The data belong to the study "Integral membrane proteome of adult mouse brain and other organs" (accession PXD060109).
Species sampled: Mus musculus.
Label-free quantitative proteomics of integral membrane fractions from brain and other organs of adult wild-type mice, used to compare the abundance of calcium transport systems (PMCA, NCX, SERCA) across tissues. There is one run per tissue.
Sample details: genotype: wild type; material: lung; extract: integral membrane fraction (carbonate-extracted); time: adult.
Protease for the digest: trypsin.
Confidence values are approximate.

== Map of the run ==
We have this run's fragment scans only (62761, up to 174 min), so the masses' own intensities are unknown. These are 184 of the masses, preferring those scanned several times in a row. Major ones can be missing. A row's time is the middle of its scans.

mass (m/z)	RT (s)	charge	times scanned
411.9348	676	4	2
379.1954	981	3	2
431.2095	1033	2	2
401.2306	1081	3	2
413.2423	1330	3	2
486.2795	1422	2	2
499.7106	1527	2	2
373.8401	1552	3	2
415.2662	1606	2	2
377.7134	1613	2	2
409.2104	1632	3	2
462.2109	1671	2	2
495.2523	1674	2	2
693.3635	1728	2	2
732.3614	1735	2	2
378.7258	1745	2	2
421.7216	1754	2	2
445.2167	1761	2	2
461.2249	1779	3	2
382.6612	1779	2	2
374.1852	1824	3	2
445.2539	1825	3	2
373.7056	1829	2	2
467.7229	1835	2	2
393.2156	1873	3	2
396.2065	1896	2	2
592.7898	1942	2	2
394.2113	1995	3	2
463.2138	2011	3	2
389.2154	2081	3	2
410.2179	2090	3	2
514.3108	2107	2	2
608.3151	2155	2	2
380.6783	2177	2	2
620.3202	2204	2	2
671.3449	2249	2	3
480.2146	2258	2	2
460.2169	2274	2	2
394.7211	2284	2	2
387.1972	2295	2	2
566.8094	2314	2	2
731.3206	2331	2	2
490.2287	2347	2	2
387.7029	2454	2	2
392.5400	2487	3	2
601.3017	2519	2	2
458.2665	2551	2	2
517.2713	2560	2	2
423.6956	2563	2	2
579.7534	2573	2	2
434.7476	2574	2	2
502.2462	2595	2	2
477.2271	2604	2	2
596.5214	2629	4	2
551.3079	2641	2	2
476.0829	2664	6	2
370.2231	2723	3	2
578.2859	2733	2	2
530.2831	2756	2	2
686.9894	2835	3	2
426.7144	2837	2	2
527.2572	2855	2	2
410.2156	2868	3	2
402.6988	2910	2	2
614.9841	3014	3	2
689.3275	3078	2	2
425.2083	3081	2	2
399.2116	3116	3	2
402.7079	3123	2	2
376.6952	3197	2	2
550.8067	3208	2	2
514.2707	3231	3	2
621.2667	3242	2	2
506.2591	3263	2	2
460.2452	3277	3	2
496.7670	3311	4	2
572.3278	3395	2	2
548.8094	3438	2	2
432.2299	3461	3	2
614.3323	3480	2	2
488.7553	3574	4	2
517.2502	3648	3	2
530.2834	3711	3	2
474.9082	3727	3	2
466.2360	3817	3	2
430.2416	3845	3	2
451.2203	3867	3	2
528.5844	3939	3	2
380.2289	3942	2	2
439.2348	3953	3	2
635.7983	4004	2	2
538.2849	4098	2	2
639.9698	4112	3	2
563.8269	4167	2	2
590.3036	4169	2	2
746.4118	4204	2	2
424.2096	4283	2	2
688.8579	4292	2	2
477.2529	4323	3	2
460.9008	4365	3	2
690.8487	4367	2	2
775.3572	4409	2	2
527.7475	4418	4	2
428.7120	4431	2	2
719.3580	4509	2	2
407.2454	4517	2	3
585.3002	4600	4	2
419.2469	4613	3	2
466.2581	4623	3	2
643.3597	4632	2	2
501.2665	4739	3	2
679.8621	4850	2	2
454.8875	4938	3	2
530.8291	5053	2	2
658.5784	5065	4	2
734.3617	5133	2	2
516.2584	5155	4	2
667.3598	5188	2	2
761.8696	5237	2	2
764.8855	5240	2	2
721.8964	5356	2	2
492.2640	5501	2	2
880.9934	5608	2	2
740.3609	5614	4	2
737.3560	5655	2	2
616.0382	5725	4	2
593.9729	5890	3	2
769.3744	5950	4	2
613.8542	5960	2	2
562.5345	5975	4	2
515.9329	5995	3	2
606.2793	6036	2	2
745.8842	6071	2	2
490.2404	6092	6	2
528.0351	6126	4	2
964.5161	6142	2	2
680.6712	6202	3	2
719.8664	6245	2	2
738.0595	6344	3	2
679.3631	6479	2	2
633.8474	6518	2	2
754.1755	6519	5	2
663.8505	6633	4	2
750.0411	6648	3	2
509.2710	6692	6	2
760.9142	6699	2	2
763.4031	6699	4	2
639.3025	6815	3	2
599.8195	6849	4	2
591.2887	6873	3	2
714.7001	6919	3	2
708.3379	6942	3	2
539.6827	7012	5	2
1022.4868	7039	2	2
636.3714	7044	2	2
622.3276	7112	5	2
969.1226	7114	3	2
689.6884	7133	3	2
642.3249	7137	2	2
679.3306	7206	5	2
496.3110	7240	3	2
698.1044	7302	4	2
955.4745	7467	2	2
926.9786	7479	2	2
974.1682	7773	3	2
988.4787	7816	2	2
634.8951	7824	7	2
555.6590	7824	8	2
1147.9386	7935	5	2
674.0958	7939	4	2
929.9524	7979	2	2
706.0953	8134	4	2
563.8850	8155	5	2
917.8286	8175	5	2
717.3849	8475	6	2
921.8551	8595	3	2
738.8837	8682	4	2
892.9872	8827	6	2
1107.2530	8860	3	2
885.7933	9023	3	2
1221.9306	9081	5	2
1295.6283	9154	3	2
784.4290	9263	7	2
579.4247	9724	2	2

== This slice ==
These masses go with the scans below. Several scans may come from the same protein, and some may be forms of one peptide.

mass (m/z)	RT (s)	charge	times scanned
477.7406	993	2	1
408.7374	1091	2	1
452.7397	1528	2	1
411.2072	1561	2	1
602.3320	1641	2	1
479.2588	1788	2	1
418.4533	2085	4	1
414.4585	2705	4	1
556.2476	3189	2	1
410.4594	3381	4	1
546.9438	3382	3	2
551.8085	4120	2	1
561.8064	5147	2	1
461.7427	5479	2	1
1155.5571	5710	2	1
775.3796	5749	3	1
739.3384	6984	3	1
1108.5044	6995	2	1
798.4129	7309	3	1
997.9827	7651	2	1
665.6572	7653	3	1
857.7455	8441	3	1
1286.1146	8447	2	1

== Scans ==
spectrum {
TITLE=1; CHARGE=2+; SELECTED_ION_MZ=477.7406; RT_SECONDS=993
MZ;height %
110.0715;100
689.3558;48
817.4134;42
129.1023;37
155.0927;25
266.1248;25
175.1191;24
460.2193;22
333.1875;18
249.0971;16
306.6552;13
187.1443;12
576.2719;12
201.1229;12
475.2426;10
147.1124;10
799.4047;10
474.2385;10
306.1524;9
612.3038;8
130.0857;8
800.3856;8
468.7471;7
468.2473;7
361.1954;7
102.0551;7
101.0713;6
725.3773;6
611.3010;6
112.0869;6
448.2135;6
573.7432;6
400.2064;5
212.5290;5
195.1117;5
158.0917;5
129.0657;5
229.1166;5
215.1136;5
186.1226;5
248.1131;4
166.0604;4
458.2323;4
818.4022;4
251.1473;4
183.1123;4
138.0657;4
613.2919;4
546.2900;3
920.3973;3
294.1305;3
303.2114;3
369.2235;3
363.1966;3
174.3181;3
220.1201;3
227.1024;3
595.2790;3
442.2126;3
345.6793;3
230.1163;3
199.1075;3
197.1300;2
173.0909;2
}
Peptide call: HQLQDASR - secure
Protein: Adenylate cyclase type 7 (Adcy7, P51829)
Peak assignments: immonium Q = 101.0713, immonium H = 110.0715, immonium R-NH3 = 112.0869, y1-NH3 = 158.0917, y1 = 175.1191, b2-H2O = 248.1131, b2-NH3 = 249.0971, b2 = 266.1248, y3 = 333.1875, b3-H2O = 361.1954, y7-H2O²⁺ = 400.2064, y4 = 448.2135, y5 = 576.2719, y6 = 689.3558, y7-H2O = 799.4047, y7-NH3 = 800.3856, y7 = 817.4134

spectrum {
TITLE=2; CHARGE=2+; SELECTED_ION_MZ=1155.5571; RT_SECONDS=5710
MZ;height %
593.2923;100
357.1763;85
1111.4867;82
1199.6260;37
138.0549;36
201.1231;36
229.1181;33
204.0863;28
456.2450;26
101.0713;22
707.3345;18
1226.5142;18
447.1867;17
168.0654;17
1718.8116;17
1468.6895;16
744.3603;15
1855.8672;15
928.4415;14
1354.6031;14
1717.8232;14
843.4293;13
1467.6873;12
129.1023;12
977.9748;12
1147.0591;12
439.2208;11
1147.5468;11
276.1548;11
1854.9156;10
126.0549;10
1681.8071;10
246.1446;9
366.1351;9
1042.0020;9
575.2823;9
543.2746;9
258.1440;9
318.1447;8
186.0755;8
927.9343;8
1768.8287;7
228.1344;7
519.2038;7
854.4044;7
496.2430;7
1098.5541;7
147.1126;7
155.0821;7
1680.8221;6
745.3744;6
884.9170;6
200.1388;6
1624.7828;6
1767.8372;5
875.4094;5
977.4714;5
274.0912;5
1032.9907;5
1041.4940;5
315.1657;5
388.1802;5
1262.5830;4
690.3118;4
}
Peptide call: DIQVSSGGVLKDPC[Carbamidomethyl]FNPGYEK - secure
Protein: Ectonucleoside triphosphate diphosphohydrolase 1 (Entpd1, P55772)
Peak assignments: immonium Q = 101.0713, y1-H2O = 129.1023, y1 = 147.1126, int(PG) = 155.0821, int(QV-CO) = 200.1388, a2 = 201.1231, int(QV) = 228.1344, b2 = 229.1181, y2-H2O = 258.1440, y2 = 276.1548, int(QVS) = 315.1657, int(PGY) = 318.1447, b3 = 357.1763, y3 = 439.2208, int(PGYE) = 447.1867, b4 = 456.2450, y4 = 496.2430, int(PC[Carbamidomethyl]FN) = 519.2038, b5 = 543.2746, y5-H2O = 575.2823, y5 = 593.2923, y6-NH3 = 690.3118, y6 = 707.3345, y7 = 854.4044, y16-H2O²⁺ = 875.4094, y17²⁺ = 927.9343, y17²⁺ 13C = 928.4415, y18²⁺ = 977.4714, y19-NH3²⁺ = 1032.9907, y19²⁺ = 1041.4940, y19²⁺ 13C = 1042.0020, y9 = 1111.4867, b12 = 1199.6260, y10 = 1226.5142, y11 = 1354.6031, y12 = 1467.6873, y12 13C = 1468.6895, b16 = 1717.8232, y16 = 1767.8372, y16 13C = 1768.8287

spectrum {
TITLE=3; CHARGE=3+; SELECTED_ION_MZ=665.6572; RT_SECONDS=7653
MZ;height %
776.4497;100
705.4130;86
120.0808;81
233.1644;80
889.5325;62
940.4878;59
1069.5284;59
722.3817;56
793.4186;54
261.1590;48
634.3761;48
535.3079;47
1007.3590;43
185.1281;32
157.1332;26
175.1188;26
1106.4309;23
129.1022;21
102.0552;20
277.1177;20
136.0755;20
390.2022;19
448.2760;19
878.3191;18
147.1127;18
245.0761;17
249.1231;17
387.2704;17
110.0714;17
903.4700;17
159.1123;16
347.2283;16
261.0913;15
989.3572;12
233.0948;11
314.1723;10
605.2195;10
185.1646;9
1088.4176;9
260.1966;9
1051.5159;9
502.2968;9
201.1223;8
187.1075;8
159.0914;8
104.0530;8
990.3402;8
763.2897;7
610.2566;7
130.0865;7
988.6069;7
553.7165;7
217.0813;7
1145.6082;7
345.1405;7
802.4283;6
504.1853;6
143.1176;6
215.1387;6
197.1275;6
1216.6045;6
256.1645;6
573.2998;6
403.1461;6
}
Peptide call: MESEQSADEVLAAVSTSLK - secure
Protein: Ectonucleoside triphosphate diphosphohydrolase 1 (Entpd1, P55772)
Peak assignments: immonium E = 102.0552, immonium M = 104.0530, y1-H2O = 129.1022, y1-NH3 = 130.0865, y1 = 147.1127, int(LA-CO) = 157.1332, int(VS-CO) = 159.1123, int(LA) = 185.1281, int(VS) = 187.1075, int(SL) = 201.1223, int(ES) = 217.0813, a2 = 233.0948, int(DE) = 245.0761, int(LAA) = 256.1645, y2 = 260.1966, b2 = 261.0913, int(SEQ) = 345.1405, y3 = 347.2283, int(SADE) = 403.1461, y4 = 448.2760, y5 = 535.3079, b5 = 605.2195, y6 = 634.3761, y7 = 705.4130, b7 = 763.2897, y8 = 776.4497, b8 = 878.3191, y9 = 889.5325, y10 = 988.6069, b9-H2O = 989.3572, b9-NH3 = 990.3402, b9 = 1007.3590, b10-H2O = 1088.4176, b10 = 1106.4309
Probable second peptide in the scan: LFEFAGYDVLR, charge 2, m/z 665.35; its peaks: y1 = 175.1188, b2 = 261.1590, y3 = 387.2704, b3 = 390.2022, y4 = 502.2968, y6 = 722.3817, y7 = 793.4186, y8 = 940.4878, y9 = 1069.5284, y10 = 1216.6045

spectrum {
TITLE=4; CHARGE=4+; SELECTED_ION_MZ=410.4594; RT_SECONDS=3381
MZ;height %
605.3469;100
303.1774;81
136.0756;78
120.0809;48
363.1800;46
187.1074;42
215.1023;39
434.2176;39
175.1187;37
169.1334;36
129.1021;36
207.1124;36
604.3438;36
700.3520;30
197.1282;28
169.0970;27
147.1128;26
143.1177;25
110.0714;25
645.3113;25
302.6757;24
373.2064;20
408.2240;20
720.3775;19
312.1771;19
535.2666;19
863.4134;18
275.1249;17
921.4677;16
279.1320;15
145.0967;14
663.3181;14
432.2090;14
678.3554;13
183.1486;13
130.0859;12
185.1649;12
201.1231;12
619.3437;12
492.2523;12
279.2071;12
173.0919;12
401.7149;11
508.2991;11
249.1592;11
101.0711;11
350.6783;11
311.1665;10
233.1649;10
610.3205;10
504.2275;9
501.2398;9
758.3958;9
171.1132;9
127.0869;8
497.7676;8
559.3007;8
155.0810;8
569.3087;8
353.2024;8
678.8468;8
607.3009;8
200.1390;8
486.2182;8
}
Peptide call: HHQTPVYLGATAGMR - secure
Protein: Ectonucleoside triphosphate diphosphohydrolase 1 (Entpd1, P55772)
Peak assignments: immonium Q = 101.0711, immonium H = 110.0714, immonium Y = 136.0756, y1 = 175.1187, b2 = 275.1249, b6²⁺ = 350.6783, y3 = 363.1800, b7²⁺ = 432.2090, y4 = 434.2176, b4-H2O = 486.2182, b4 = 504.2275, y5 = 535.2666, y11-H2O²⁺ = 559.3007, y7-H2O = 645.3113, y7 = 663.3181, b6 = 700.3520, y8-H2O = 758.3958, b7 = 863.4134, y9-H2O = 921.4677

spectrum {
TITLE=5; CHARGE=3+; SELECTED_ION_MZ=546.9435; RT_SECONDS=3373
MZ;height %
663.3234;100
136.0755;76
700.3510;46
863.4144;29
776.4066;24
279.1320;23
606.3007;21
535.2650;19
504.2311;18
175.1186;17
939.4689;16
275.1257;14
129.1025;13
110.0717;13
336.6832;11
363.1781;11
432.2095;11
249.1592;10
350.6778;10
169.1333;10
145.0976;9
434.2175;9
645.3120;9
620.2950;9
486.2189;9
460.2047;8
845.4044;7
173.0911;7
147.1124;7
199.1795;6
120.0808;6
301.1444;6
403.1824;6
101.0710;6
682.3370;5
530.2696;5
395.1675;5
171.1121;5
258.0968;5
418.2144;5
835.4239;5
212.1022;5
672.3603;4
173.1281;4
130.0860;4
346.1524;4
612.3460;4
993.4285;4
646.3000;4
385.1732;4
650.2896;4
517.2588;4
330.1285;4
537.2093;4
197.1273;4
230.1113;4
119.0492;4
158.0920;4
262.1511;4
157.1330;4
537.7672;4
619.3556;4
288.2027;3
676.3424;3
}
Same neutral mass as scan 4, at another charge and at about the same time. Shared peaks include scan 4's b6²⁺, b7, b7²⁺, y1, y3, y4, y5 and y7.
Peptide call: HHQTPVYLGATAGMR - secure
Protein: Ectonucleoside triphosphate diphosphohydrolase 1 (Entpd1, P55772)
Peak assignments: immonium Q = 101.0710, immonium H = 110.0717, immonium Y = 136.0755, int(AT-CO) = 145.0976, y1-NH3 = 158.0920, int(PV-CO) = 169.1333, int(LG) = 171.1121, int(AT) = 173.0911, y1 = 175.1186, int(PV) = 197.1273, int(QT-H2O) = 212.1022, int(QT) = 230.1113, b2 = 275.1257, b5²⁺ = 301.1444, y3-NH3 = 346.1524, b6²⁺ = 350.6778, y3 = 363.1781, b3-H2O = 385.1732, b3 = 403.1824, b7²⁺ = 432.2095, y4 = 434.2175, b4-H2O = 486.2189, b4 = 504.2311, b9²⁺ = 517.2588, y5 = 535.2650, y6 = 606.3007, y7-H2O = 645.3120, y7-NH3 = 646.3000, y7 = 663.3234, a6 = 672.3603, b6-H2O = 682.3370, b6 = 700.3510, y8 = 776.4066, a7 = 835.4239, b7-H2O = 845.4044, b7 = 863.4144, y9 = 939.4689

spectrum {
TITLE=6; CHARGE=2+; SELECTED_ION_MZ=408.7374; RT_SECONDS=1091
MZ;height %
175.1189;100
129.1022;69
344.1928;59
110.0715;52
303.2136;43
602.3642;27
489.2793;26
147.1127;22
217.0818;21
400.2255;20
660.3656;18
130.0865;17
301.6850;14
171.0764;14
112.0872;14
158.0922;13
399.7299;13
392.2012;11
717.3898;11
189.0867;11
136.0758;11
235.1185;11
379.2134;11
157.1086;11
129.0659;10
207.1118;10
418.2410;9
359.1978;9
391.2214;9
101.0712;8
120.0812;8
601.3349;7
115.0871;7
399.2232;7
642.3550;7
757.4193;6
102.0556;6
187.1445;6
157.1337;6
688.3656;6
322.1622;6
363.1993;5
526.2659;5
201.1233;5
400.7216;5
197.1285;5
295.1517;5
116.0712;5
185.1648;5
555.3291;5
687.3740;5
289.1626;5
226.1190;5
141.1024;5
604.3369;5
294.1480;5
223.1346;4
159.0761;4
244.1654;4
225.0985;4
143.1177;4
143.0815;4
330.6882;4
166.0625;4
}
Peptide call: RPTSLSR - favoured
Protein: DnaJ homolog subfamily B member 2 (Dnajb2, Q9QYI5) (or a close relative), if the peptide is right
Peak assignments: immonium R-NH3 = 112.0872, y1-H2O = 157.1086, y1-NH3 = 158.0922, y1 = 175.1189, y6²⁺ = 330.6882, int(PTSL) = 399.2232, parent-H2O²⁺ = 399.7299, parent-NH3²⁺ = 400.2255, b5 = 555.3291, b6 = 642.3550, y6 = 660.3656
Probable second peptide in the scan: TDLADKR, charge 2, m/z 409.72; its peaks: b2 = 217.0818, y2 = 303.2136, y3 = 418.2410, y4 = 489.2793, y5 = 602.3642, y6 = 717.3898

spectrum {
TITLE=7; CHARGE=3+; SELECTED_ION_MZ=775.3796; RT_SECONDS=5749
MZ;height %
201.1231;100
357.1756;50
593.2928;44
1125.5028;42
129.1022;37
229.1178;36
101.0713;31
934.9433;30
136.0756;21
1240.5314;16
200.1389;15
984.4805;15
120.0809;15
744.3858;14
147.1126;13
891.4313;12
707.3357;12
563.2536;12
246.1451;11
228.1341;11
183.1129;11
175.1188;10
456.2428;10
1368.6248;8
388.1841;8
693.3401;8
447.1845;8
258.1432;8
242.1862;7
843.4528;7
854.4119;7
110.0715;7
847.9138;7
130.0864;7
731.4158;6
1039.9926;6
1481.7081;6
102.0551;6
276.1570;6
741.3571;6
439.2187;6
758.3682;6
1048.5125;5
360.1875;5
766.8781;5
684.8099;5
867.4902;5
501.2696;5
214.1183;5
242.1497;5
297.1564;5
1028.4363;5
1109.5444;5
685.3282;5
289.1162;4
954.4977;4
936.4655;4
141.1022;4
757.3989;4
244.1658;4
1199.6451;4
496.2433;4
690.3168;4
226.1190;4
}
Relative to scan 2, the neutral mass is about 14.02 Da heavier. The peaks in common include scan 2's b4, y1, y2, y3, y4, y5, y6 and y7. Moved by the same mass, divided by the ion's charge: scan 2's y9 to 1125.5028, y10 to 1240.5314, y11 to 1368.6248, y12 to 1481.7081, y17²⁺ to 934.9433.
Peptide call: DIQVSSGGVLKDPC[Propionamide]FNPGYEK - favoured
Protein: Ectonucleoside triphosphate diphosphohydrolase 1 (Entpd1, P55772), if the peptide is right
Peak assignments: immonium Q = 101.0713, immonium E = 102.0551, immonium F = 120.0809, y1-H2O = 129.1022, y1-NH3 = 130.0864, immonium Y = 136.0756, y1 = 147.1126, int(QV-CO) = 200.1389, a2 = 201.1231, int(GGV) = 214.1183, int(QV) = 228.1341, b2 = 229.1178, int(IQ) = 242.1497, int(LK) = 242.1862, y2-H2O = 258.1432, y2 = 276.1570, int(SSGG) = 289.1162, b3 = 357.1756, y3 = 439.2187, int(PGYE) = 447.1845, b4 = 456.2428, y4 = 496.2433, y9²⁺ = 563.2536, y5 = 593.2928, y11²⁺ = 684.8099, y6-NH3 = 690.3168, y6 = 707.3357, y12²⁺ = 741.3571, y15²⁺ = 847.9138, y7 = 854.4119, y16²⁺ = 891.4313, y17²⁺ = 934.9433, y18²⁺ = 984.4805, y19-NH3²⁺ = 1039.9926, y19²⁺ = 1048.5125, y9 = 1125.5028, y10 = 1240.5314, y11 = 1368.6248, y12 = 1481.7081

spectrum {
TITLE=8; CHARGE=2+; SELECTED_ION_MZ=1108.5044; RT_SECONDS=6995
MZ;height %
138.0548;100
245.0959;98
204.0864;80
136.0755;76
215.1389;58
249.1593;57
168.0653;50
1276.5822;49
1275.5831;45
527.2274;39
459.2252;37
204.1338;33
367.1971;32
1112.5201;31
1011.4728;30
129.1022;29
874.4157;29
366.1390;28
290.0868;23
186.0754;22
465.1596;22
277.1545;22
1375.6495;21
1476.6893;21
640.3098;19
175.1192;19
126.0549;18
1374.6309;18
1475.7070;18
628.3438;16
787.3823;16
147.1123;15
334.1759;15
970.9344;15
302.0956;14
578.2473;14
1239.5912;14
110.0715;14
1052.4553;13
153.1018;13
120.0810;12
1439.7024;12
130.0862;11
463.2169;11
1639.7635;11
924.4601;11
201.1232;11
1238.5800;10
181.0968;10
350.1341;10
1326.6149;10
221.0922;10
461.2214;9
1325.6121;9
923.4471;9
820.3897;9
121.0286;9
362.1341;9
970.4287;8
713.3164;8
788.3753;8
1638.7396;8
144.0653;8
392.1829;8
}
Peptide call: LYGEDYTVYTHSFLC[Carbamidomethyl]YGK - secure
Protein: Ectonucleoside triphosphate diphosphohydrolase 1 (Entpd1, P55772)
Peak assignments: immonium H = 110.0715, immonium F = 120.0810, y1-H2O = 129.1022, y1-NH3 = 130.0862, immonium Y = 136.0755, y1 = 147.1123, y2 = 204.1338, a2 = 249.1593, b2 = 277.1545, int(GED) = 302.0956, b3 = 334.1759, int(YGE) = 350.1341, y3 = 367.1971, b4 = 463.2169, int(YGED) = 465.1596, y4 = 527.2274, b5 = 578.2473, y5 = 640.3098, y6 = 787.3823, y7 = 874.4157, y16²⁺ = 970.4287, y16²⁺ 13C = 970.9344, y8 = 1011.4728, y9 = 1112.5201, y10 = 1275.5831, y10 13C = 1276.5822, y11 = 1374.6309, y12 = 1475.7070, y13 = 1638.7396

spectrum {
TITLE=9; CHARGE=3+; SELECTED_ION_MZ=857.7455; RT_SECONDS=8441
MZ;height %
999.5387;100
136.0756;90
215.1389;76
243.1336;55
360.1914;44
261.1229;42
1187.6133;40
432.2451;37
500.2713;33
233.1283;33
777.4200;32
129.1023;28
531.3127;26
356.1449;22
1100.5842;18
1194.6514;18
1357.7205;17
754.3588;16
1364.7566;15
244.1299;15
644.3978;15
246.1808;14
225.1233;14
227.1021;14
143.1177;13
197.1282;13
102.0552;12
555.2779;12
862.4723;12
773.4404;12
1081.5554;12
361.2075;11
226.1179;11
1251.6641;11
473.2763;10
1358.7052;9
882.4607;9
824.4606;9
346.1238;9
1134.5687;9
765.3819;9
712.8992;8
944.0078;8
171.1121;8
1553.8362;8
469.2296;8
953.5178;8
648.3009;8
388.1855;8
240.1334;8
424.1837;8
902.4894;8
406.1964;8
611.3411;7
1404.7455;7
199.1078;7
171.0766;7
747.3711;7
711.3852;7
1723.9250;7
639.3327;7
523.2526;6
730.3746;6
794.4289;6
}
Peptide call: TDEIGAYLAEC[Carbamidomethyl]MELSTELIPTSK - uncertain
Protein: Ectonucleoside triphosphate diphosphohydrolase 1 (Entpd1, P55772), if the peptide is right
Peak assignments: immonium E = 102.0552, y1-H2O = 129.1023, immonium Y = 136.0756, b3 = 346.1238, y4 = 432.2451
Probable second peptide in the scan: EIYPYVIQELRPTLNELGISTPEELGLDKV, charge 4, m/z 857.96; its peaks: b2 = 243.1336, y2 = 246.1808, y3 = 361.2075, b3 = 406.1964, y5 = 531.3127, y6 = 644.3978, b6 = 765.3819, y7 = 773.4404, y9 = 999.5387, y10 = 1100.5842, y11 = 1187.6133, y13 = 1357.7205, b11 = 1404.7455

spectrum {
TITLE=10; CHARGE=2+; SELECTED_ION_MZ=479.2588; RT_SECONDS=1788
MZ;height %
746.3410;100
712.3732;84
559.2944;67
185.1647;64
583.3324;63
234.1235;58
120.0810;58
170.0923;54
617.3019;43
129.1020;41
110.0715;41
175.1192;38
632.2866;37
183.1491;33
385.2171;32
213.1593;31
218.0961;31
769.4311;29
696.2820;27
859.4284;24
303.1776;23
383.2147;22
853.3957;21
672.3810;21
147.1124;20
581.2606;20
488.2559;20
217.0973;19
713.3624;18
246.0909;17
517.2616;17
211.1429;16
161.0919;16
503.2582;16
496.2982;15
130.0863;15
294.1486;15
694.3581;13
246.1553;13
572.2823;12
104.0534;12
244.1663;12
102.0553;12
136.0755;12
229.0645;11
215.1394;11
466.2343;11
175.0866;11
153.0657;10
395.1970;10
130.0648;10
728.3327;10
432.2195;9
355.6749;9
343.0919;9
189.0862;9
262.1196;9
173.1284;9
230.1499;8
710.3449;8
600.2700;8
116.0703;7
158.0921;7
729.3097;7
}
Peptide call: TSPLAAQNR - secure
Protein: Adenylate cyclase type 7 (Adcy7, P51829)
Peak assignments: y1-NH3 = 158.0921, a2 = 161.0919, y1 = 175.1192, b2 = 189.0862, y7²⁺ = 385.2171, y4 = 488.2559, y5 = 559.2944, y6 = 672.3810, y7 = 769.4311
Probable second peptide in the scan: VLENAEGAR, charge 2, m/z 479.75; its peaks: b2 = 213.1593, y2 = 246.1553, y3 = 303.1776, y4 = 432.2195, y5 = 503.2582, y6 = 617.3019, y7 = 746.3410, y8 = 859.4284

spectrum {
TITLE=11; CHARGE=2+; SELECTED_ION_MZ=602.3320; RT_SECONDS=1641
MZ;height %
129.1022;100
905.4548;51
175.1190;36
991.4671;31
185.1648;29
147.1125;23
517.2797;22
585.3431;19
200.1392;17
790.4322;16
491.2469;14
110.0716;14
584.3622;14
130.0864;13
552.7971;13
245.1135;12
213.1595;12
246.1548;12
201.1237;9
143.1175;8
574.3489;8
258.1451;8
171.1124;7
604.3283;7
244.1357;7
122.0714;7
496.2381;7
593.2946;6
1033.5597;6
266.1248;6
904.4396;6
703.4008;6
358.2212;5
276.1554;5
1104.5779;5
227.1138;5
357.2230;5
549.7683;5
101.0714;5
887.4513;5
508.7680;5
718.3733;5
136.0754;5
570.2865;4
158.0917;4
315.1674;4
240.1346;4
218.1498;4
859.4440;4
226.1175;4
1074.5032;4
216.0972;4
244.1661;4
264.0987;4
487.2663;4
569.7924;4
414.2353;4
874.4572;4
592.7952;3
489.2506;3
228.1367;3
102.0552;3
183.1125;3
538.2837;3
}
Peptide call: VAKN[Deamidated]SVISQEK - secure
Protein: Ectonucleoside triphosphate diphosphohydrolase 1 (Entpd1, P55772)
Peak assignments: immonium Q = 101.0714, immonium E = 102.0552, y1-H2O = 129.1022, y1-NH3 = 130.0864, a2 = 143.1175, y1 = 147.1125, b2 = 171.1124, y2-H2O = 258.1451, y2 = 276.1554, int(AKN[Deamidated]) = 315.1674, b4 = 414.2353, y4 = 491.2469, y9-NH3²⁺ = 508.7680, y9²⁺ = 517.2797, y10²⁺ = 552.7971, y5 = 604.3283, y6 = 703.4008, y7 = 790.4322, y8-H2O = 887.4513, y8 = 905.4548, y9 = 1033.5597, y10 = 1104.5779

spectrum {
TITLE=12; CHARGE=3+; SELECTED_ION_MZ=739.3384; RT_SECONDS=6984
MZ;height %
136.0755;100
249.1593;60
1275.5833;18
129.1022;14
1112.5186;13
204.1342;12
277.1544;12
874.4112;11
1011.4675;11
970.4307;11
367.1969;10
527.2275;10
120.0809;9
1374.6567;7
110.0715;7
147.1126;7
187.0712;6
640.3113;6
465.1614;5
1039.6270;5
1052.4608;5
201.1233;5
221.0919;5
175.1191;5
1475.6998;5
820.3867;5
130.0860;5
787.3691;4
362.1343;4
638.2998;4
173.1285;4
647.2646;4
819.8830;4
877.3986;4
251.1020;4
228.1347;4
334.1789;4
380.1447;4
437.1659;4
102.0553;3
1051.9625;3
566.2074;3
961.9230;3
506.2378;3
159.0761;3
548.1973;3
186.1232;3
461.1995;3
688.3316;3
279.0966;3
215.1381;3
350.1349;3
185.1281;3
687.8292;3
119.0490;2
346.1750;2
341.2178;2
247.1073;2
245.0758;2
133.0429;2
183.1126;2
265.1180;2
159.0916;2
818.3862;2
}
The same neutral mass as scan 8, in a different charge state and at about the same time. Shared peaks include that scan's y5, y7, y8, y9, y10, y11, y12 and y16²⁺.
Peptide call: LYGEDYTVYTHSFLC[Carbamidomethyl]YGK - secure
Protein: Ectonucleoside triphosphate diphosphohydrolase 1 (Entpd1, P55772)
Peak assignments: immonium E = 102.0553, immonium H = 110.0715, immonium F = 120.0809, y1-H2O = 129.1022, y1-NH3 = 130.0860, immonium C(cam) = 133.0429, immonium Y = 136.0755, y1 = 147.1126, int(GE-CO) = 159.0761, int(TV-CO) = 173.1285, int(TV-H2O) = 183.1126, y2-H2O = 186.1232, int(GE) = 187.0712, int(TV) = 201.1233, y2 = 204.1342, int(YG) = 221.0919, int(ED) = 245.0758, int(YT-H2O) = 247.1073, a2 = 249.1593, int(DY-CO) = 251.1020, int(YT) = 265.1180, b2 = 277.1544, int(DY) = 279.0966, b3 = 334.1789, int(YGE) = 350.1349, int(DYT-H2O) = 362.1343, y3 = 367.1969, int(DYT) = 380.1447, int(YGED) = 465.1614, y8²⁺ = 506.2378, y4 = 527.2275, y10²⁺ = 638.2998, y5 = 640.3113, y11²⁺ = 687.8292, y11²⁺ 13C = 688.3316, y13²⁺ = 819.8830, y13²⁺ 13C = 820.3867, y7 = 874.4112, y14²⁺ = 877.3986, y16-NH3²⁺ = 961.9230, y16²⁺ = 970.4307, y8 = 1011.4675, y17²⁺ = 1051.9625, y17²⁺ 13C = 1052.4608, y9 = 1112.5186, y10 = 1275.5833, y11 = 1374.6567, y12 = 1475.6998

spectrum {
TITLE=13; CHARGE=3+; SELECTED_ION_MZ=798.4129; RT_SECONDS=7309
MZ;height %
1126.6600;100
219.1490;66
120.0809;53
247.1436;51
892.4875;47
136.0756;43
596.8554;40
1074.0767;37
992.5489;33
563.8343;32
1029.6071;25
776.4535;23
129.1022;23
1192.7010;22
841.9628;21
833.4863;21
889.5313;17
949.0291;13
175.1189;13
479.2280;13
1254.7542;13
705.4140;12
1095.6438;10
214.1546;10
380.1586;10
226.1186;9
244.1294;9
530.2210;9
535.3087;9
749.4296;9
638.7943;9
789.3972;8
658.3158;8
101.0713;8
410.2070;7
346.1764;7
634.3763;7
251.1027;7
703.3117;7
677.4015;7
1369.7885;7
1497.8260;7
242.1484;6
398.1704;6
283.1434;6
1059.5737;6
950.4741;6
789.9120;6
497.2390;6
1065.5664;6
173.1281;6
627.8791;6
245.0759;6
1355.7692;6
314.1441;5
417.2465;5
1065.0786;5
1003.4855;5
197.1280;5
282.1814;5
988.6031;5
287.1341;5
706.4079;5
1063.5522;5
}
Against scan 3, the neutral mass is about 398.27 Da heavier. Shared peaks include scan 3's y5, y6, y7, y8, y9 and y10. Shifted by that mass: scan 3's b5 to 1003.4855 (b8 here).
Peptide call: LLRM[Oxidation]ESEQSADEVLAAVSTSLK - probable
Protein: Ectonucleoside triphosphate diphosphohydrolase 1 (Entpd1, P55772)
Peak assignments: immonium Q = 101.0713, y1-H2O = 129.1022, y5 = 535.3087, y6 = 634.3763, b11²⁺ = 638.7943, b12²⁺ = 703.3117, y7 = 705.4140, y8 = 776.4535, y9 = 889.5313, y10 = 988.6031, b8 = 1003.4855
Probable second peptide in the scan: VFYSITGQGADKPPVGVFIIER, charge 3, m/z 798.43; its peaks: y1 = 175.1189, b2 = 247.1436, b3 = 410.2070, y3 = 417.2465, b4 = 497.2390, y5 = 677.4015, y7 = 833.4863, y9 = 1029.6071, y10 = 1126.6600, y11 = 1254.7542, y12 = 1369.7885

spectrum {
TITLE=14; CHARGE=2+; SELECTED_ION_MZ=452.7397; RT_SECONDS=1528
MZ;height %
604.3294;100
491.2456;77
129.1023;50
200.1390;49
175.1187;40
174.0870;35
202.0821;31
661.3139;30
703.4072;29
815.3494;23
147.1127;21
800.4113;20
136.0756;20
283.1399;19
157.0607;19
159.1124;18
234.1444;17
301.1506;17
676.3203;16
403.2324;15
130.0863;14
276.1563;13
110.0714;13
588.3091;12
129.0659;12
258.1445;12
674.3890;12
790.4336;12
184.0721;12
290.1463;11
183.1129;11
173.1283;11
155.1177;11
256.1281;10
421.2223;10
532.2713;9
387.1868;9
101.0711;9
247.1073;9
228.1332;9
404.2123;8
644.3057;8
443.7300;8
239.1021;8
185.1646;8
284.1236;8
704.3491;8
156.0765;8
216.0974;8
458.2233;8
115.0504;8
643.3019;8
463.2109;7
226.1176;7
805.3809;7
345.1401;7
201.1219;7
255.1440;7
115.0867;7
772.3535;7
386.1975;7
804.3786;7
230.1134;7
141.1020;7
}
Compared with scan 11, the neutral mass is about 299.18 Da lighter. The peaks in common include that scan's y1, y2, y4, y5 and y7. Moved by the same mass: that scan's y6 to 404.2123 (y3 here).
Peptide call: NSVISQEK - secure
Protein: Ectonucleoside triphosphate diphosphohydrolase 1 (Entpd1, P55772)
Peak assignments: immonium Q = 101.0711, y1-H2O = 129.1023, y1-NH3 = 130.0863, y1 = 147.1127, int(IS-CO) = 173.1283, a2 = 174.0870, int(IS-H2O) = 183.1129, b2-H2O = 184.0721, int(IS) = 201.1219, b2 = 202.0821, int(SQ) = 216.0974, y2-H2O = 258.1445, y2 = 276.1563, b3-H2O = 283.1399, b3-NH3 = 284.1236, b3 = 301.1506, int(SQE) = 345.1401, y3-NH3 = 387.1868, y3 = 404.2123, parent-H2O²⁺ = 443.7300, int(ISQE) = 458.2233, y4 = 491.2456, y5 = 604.3294, y7 = 790.4336

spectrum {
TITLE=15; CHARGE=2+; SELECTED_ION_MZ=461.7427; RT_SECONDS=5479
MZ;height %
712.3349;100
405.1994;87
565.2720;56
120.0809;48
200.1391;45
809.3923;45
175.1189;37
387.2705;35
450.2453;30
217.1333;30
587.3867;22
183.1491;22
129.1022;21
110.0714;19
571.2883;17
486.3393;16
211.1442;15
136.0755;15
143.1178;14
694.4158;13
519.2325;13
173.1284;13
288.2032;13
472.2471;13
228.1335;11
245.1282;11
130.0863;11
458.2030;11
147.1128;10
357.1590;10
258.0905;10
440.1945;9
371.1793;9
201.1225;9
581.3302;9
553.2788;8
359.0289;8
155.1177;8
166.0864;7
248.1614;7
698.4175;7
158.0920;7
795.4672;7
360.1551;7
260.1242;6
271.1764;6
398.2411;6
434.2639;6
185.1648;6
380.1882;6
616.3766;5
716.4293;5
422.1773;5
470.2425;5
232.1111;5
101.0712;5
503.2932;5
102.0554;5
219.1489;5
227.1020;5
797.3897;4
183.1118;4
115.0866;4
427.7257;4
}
Peptide call: LPFDQFR - secure
Protein: Ectonucleoside triphosphate diphosphohydrolase 1 (Entpd1, P55772)
Peak assignments: immonium Q = 101.0712, immonium F = 120.0809, y1-NH3 = 158.0920, y1 = 175.1189, a2 = 183.1491, b2 = 211.1442, int(PF-CO) = 217.1333, int(PF) = 245.1282, int(PFD) = 360.1551, y6²⁺ = 405.1994, y3 = 450.2453, y4 = 565.2720, y5 = 712.3349, y6 = 809.3923

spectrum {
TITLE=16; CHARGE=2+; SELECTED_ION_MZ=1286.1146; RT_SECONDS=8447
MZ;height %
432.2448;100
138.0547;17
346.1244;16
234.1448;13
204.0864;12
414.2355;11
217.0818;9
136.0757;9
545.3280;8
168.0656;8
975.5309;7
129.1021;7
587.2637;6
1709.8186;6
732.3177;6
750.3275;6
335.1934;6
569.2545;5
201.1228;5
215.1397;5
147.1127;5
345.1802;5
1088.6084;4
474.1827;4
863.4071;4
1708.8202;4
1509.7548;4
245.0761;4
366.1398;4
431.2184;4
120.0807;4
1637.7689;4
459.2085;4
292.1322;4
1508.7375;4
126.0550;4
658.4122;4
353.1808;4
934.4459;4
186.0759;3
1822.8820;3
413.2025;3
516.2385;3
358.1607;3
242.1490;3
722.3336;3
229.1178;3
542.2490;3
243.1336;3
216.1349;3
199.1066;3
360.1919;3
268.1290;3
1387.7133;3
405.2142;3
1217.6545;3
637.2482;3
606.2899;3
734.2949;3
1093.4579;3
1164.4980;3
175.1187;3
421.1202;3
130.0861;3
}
Peptide call: TDEIGAYLAEC[Carbamidomethyl]MELSTELIPTSK - secure
Protein: Ectonucleoside triphosphate diphosphohydrolase 1 (Entpd1, P55772)
Peak assignments: y1-H2O = 129.1021, y1-NH3 = 130.0861, immonium Y = 136.0757, y1 = 147.1127, int(PT) = 199.1066, int(LS) = 201.1228, int(EI-CO) = 215.1397, y2-H2O = 216.1349, b2 = 217.0818, y2 = 234.1448, int(IGA) = 242.1490, int(EI) = 243.1336, int(DE) = 245.0761, y3 = 335.1934, b3 = 346.1244, int(DEI) = 358.1607, int(IGAY) = 405.2142, y4-H2O = 414.2355, int(EC[Carbamidomethyl]M) = 421.1202, y4 = 432.2448, b4 = 459.2085, b5 = 516.2385, y5 = 545.3280, b6-H2O = 569.2545, b6 = 587.2637, y6 = 658.4122, a7 = 722.3336, b7-H2O = 732.3177, b7 = 750.3275, b8 = 863.4071, b9 = 934.4459, y9 = 975.5309, y10 = 1088.6084, y11 = 1217.6545, y13 = 1508.7375, y14 = 1637.7689, y15 = 1708.8202, y15 13C = 1709.8186

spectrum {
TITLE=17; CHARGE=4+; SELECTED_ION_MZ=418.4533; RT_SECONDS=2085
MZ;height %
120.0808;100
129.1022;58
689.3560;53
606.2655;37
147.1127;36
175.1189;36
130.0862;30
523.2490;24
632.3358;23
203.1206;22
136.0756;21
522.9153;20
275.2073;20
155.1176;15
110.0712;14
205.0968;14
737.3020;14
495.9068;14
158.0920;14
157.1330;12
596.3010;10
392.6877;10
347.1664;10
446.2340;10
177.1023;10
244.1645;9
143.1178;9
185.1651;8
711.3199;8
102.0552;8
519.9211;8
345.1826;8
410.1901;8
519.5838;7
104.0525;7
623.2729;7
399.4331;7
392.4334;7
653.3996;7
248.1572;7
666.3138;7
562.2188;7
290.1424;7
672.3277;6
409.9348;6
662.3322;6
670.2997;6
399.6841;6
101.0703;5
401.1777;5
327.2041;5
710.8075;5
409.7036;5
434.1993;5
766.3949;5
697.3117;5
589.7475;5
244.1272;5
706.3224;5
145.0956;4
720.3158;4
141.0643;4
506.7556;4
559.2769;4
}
Peptide call: unknown

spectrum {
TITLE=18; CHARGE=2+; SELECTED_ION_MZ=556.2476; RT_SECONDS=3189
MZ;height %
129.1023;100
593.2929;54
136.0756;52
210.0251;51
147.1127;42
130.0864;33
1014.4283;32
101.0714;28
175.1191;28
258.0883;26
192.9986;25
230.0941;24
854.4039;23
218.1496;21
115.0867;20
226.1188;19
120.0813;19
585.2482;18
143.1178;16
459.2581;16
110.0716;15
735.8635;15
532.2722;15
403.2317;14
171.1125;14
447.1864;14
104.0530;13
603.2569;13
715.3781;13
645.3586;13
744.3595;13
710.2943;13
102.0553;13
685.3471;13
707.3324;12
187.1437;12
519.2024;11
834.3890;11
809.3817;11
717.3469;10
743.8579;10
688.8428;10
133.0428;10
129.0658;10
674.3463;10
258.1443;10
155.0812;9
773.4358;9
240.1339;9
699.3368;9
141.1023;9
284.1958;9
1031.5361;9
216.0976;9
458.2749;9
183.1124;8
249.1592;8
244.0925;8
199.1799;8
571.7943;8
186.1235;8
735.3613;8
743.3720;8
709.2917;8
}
Against scan 2, this peptide measures about 1198.62 Da lighter. The peaks in common include scan 2's y1, y5, y6 and y7. Shifted by that mass: that scan's b16 to 519.2024 (b4 here).
Peptide call: PC[Carbamidomethyl]FNPGYEK - secure
Protein: Ectonucleoside triphosphate diphosphohydrolase 1 (Entpd1, P55772)
Peak assignments: immonium E = 102.0553, immonium F = 120.0813, y1-H2O = 129.1023, y1-NH3 = 130.0864, immonium C(cam) = 133.0428, immonium Y = 136.0756, y1 = 147.1127, a2 = 230.0941, b2 = 258.0883, y2-H2O = 258.1443, int(PGYE) = 447.1864, b4 = 519.2024, y5 = 593.2929, y6 = 707.3324, y7 = 854.4039, y8 = 1014.4283

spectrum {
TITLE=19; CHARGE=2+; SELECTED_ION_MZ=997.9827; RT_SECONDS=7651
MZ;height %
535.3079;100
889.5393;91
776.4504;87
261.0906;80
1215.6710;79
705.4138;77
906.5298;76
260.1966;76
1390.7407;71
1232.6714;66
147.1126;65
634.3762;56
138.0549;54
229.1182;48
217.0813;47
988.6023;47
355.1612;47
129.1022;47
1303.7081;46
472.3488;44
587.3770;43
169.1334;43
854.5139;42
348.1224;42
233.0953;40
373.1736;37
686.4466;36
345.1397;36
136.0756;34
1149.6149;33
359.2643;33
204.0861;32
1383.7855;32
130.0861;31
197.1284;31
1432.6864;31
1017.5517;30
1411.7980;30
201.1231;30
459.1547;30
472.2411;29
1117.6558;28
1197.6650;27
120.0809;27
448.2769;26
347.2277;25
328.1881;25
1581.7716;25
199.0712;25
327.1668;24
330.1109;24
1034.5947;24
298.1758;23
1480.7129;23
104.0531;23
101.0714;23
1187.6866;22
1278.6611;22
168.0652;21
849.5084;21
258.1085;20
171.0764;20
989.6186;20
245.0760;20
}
The same neutral mass as scan 3, at another charge and at about the same time. The peaks in common include that scan's y3, y4, y5, y6, y7, y8, y9 and y10.
Peptide call: MESEQSADEVLAAVSTSLK - secure
Protein: Ectonucleoside triphosphate diphosphohydrolase 1 (Entpd1, P55772)
Peak assignments: immonium Q = 101.0714, immonium M = 104.0531, y1-H2O = 129.1022, y1-NH3 = 130.0861, y1 = 147.1126, int(ES-H2O) = 199.0712, int(SL) = 201.1231, int(ES) = 217.0813, a2 = 233.0953, int(DE) = 245.0760, int(EQ) = 258.1085, y2 = 260.1966, b2 = 261.0906, b3-H2O = 330.1109, int(SEQ) = 345.1397, y3 = 347.2277, b3 = 348.1224, y4 = 448.2769, b4-H2O = 459.1547, y5 = 535.3079, y6 = 634.3762, y7 = 705.4138, y8 = 776.4504, y9 = 889.5393, y10 = 988.6023, y12 = 1232.6714, y13 = 1303.7081, y14 = 1390.7407
Probable second peptide in the scan: IDGSLVIRPYTPVTSDEDQGYVDLVIK, charge 3, m/z 998.19; its peaks: b2 = 229.1182, y3 = 359.2643, b4 = 373.1736, y4 = 472.3488, y5 = 587.3770, y6 = 686.4466, y7 = 849.5084, b8 = 854.5139, y8 = 906.5298, y10 = 1149.6149, b11 = 1215.6710, y11 = 1278.6611, b13 = 1411.7980, y13 = 1480.7129, y14 = 1581.7716

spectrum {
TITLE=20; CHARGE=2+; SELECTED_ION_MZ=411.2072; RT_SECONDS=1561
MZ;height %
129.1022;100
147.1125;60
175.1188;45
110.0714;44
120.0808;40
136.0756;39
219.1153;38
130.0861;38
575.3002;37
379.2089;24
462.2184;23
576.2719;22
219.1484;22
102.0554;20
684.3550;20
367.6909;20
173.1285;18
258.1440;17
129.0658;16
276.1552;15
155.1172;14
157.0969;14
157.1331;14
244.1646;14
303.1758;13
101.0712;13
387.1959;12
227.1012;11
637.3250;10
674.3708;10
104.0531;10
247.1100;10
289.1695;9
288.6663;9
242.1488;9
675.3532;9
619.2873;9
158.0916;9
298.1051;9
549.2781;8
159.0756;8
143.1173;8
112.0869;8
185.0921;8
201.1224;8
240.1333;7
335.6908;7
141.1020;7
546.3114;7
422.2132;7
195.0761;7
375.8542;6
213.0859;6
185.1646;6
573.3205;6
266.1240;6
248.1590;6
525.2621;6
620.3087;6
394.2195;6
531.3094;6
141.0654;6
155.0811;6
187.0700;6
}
Peptide call: M[Oxidation]VIGEEK - secure
Protein: Phosphatidate cytidylyltransferase, mitochondrial (Tamm41, Q3TUH1)
Peak assignments: immonium E = 102.0554, immonium M = 104.0531, y1-H2O = 129.1022, y1-NH3 = 130.0861, y1 = 147.1125, a2 = 219.1153, b2 = 247.1100, y2-H2O = 258.1440, y2 = 276.1552, parent-CH4SO²⁺ = 379.2089, y4 = 462.2184, y5 = 575.3002, y6 = 674.3708

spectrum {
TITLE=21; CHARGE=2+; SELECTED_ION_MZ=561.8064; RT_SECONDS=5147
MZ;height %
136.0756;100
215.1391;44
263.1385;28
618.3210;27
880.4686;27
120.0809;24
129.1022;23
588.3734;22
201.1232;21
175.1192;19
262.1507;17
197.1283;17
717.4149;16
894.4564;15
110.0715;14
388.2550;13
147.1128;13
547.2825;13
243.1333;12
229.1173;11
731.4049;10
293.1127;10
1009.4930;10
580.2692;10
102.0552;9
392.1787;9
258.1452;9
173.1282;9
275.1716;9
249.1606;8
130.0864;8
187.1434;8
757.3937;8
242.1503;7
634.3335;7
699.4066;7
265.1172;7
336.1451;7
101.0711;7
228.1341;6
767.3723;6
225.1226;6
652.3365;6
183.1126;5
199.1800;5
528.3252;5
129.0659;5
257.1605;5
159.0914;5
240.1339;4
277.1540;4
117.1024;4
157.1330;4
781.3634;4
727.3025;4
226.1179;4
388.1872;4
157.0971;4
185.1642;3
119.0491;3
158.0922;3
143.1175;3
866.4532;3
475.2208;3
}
Peptide call: ELYESILQK - secure
Protein: Phosphatidate cytidylyltransferase, mitochondrial (Tamm41, Q3TUH1)
Peak assignments: immonium Q = 101.0711, a1 = 102.0552, y1-H2O = 129.1022, y1-NH3 = 130.0864, immonium Y = 136.0756, y1 = 147.1128, a2 = 215.1391, b2-H2O = 225.1226, b2 = 243.1333, y2-H2O = 257.1605, y2-NH3 = 258.1452, y2 = 275.1716, b3-H2O = 388.1872, y3 = 388.2550, y5 = 588.3734, y6-H2O = 699.4066, y6 = 717.4149

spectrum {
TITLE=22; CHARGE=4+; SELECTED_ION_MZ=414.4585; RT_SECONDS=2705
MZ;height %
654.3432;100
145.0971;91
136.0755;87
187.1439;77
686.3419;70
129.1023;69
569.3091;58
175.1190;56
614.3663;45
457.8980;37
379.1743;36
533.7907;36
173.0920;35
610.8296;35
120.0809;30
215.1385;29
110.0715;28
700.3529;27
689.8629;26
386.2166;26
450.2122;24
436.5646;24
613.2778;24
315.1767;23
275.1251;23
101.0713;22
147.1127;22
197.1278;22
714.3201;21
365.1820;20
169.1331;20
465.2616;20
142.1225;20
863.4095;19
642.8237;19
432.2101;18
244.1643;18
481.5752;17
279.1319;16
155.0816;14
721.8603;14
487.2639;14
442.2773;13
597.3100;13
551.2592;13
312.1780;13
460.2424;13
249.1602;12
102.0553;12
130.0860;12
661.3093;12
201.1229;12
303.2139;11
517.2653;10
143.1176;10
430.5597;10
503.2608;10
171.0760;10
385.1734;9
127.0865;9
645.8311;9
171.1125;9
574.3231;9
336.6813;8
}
Against scan 5, this peptide measures about 16.00 Da heavier. The peaks in common include that scan's b2, b6, b7, b7²⁺, b9²⁺ and y1. Moved by the same mass: that scan's y3 to 379.1743, y4 to 450.2122, y5 to 551.2592.
Peptide call: HHQTPVYLGATAGM[Oxidation]R - secure
Protein: Ectonucleoside triphosphate diphosphohydrolase 1 (Entpd1, P55772)
Peak assignments: immonium Q = 101.0713, immonium H = 110.0715, immonium Y = 136.0755, y1 = 175.1190, b2 = 275.1251, y3-CH4SO = 315.1767, y3 = 379.1743, b3-H2O = 385.1734, y4-CH4SO = 386.2166, b7²⁺ = 432.2101, y4 = 450.2122, y5-CH4SO = 487.2639, b9²⁺ = 517.2653, y5 = 551.2592, y7-H2O = 661.3093, b6 = 700.3529, b7 = 863.4095

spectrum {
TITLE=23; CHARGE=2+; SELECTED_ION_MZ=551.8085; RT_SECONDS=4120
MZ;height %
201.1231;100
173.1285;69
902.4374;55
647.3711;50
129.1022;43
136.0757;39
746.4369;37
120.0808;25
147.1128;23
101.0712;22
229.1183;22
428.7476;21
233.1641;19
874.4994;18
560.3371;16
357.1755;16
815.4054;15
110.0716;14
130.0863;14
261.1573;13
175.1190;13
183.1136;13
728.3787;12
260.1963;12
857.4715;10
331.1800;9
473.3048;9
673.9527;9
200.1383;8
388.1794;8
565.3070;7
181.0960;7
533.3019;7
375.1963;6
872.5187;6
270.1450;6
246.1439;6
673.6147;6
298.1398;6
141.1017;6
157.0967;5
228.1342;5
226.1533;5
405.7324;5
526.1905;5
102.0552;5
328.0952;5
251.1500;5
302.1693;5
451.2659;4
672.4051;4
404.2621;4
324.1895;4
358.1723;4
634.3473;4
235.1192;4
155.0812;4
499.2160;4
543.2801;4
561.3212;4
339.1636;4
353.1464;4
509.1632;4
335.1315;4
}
Relative to scan 2, the neutral mass is about 1207.50 Da lighter. Shared peaks include that scan's b2, b3, b5 and y1. Shifted by that mass, divided by the ion's charge: scan 2's y12 to 260.1963 (y2 here), y16 to 560.3371 (y6 here), y17²⁺ to 324.1895 (y7²⁺ here).
Peptide call: DIQVSSGGVLK - secure
Protein: Ectonucleoside triphosphate diphosphohydrolase 1 (Entpd1, P55772)
Peak assignments: immonium Q = 101.0712, y1-H2O = 129.1022, y1-NH3 = 130.0863, y1 = 147.1128, int(GV) = 157.0967, int(QV-CO) = 200.1383, a2 = 201.1231, int(QV) = 228.1342, b2 = 229.1183, y2 = 260.1963, y7²⁺ = 324.1895, b3-H2O = 339.1636, b3 = 357.1755, y9-H2O²⁺ = 428.7476, y5 = 473.3048, b5 = 543.2801, y6 = 560.3371, y7 = 647.3711, y8 = 746.4369, y9-NH3 = 857.4715, y9 = 874.4994
Probable second peptide in the scan: SLSSYNYIR, charge 2, m/z 551.78; its peaks: y1 = 175.1190, y3 = 451.2659, y4 = 565.3070, y6 = 815.4054, y7 = 902.4374

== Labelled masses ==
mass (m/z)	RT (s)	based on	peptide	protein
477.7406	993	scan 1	HQLQDASR	Adcy7
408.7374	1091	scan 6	RPTSLSR (uncertain)	Dnajb2 (or a close relative), if the peptide is right
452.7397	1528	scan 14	NSVISQEK	Entpd1
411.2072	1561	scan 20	M[Oxidation]VIGEEK	Tamm41
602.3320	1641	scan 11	VAKN[Deamidated]SVISQEK	Entpd1
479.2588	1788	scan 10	TSPLAAQNR	Adcy7
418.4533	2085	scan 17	unknown	-
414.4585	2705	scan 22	HHQTPVYLGATAGM[Oxidation]R	Entpd1
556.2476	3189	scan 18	PC[Carbamidomethyl]FNPGYEK	Entpd1
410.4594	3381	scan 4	HHQTPVYLGATAGMR	Entpd1
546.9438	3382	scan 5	HHQTPVYLGATAGMR	Entpd1
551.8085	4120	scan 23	DIQVSSGGVLK	Entpd1
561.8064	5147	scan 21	ELYESILQK	Tamm41
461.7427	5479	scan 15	LPFDQFR	Entpd1
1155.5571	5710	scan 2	DIQVSSGGVLKDPC[Carbamidomethyl]FNPGYEK	Entpd1
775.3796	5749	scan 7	DIQVSSGGVLKDPC[Propionamide]FNPGYEK (uncertain)	Entpd1, if the peptide is right
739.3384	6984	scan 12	LYGEDYTVYTHSFLC[Carbamidomethyl]YGK	Entpd1
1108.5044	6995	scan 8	LYGEDYTVYTHSFLC[Carbamidomethyl]YGK	Entpd1
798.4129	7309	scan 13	LLRM[Oxidation]ESEQSADEVLAAVSTSLK	Entpd1
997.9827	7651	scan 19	MESEQSADEVLAAVSTSLK	Entpd1
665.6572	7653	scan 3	MESEQSADEVLAAVSTSLK	Entpd1
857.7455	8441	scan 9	TDEIGAYLAEC[Carbamidomethyl]MELSTELIPTSK (uncertain)	Entpd1, if the peptide is right
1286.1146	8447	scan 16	TDEIGAYLAEC[Carbamidomethyl]MELSTELIPTSK	Entpd1

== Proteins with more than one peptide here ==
- Scans 1 and 10: 2 peptides of Adenylate cyclase type 7 (Adcy7, P51829). These scans cover residues 201-208 and 704-712 of its 1099 residues.
- Scans 2, 3, 4, 5, 8, 11, 12, 13, 14, 15, 16, 18, 19, 22 and 23: 11 peptides of Ectonucleoside triphosphate diphosphohydrolase 1 (Entpd1, P55772). These scans cover residues 98-157, 240-257, 268-288, 308-314 and 372-382 of its 510 residues. Scans 7 and 9 may belong here too.
- Scans 20 and 21: 2 peptides of Phosphatidate cytidylyltransferase, mitochondrial (Tamm41, Q3TUH1). These scans cover residues 192-198 and 214-222 of its 337 residues.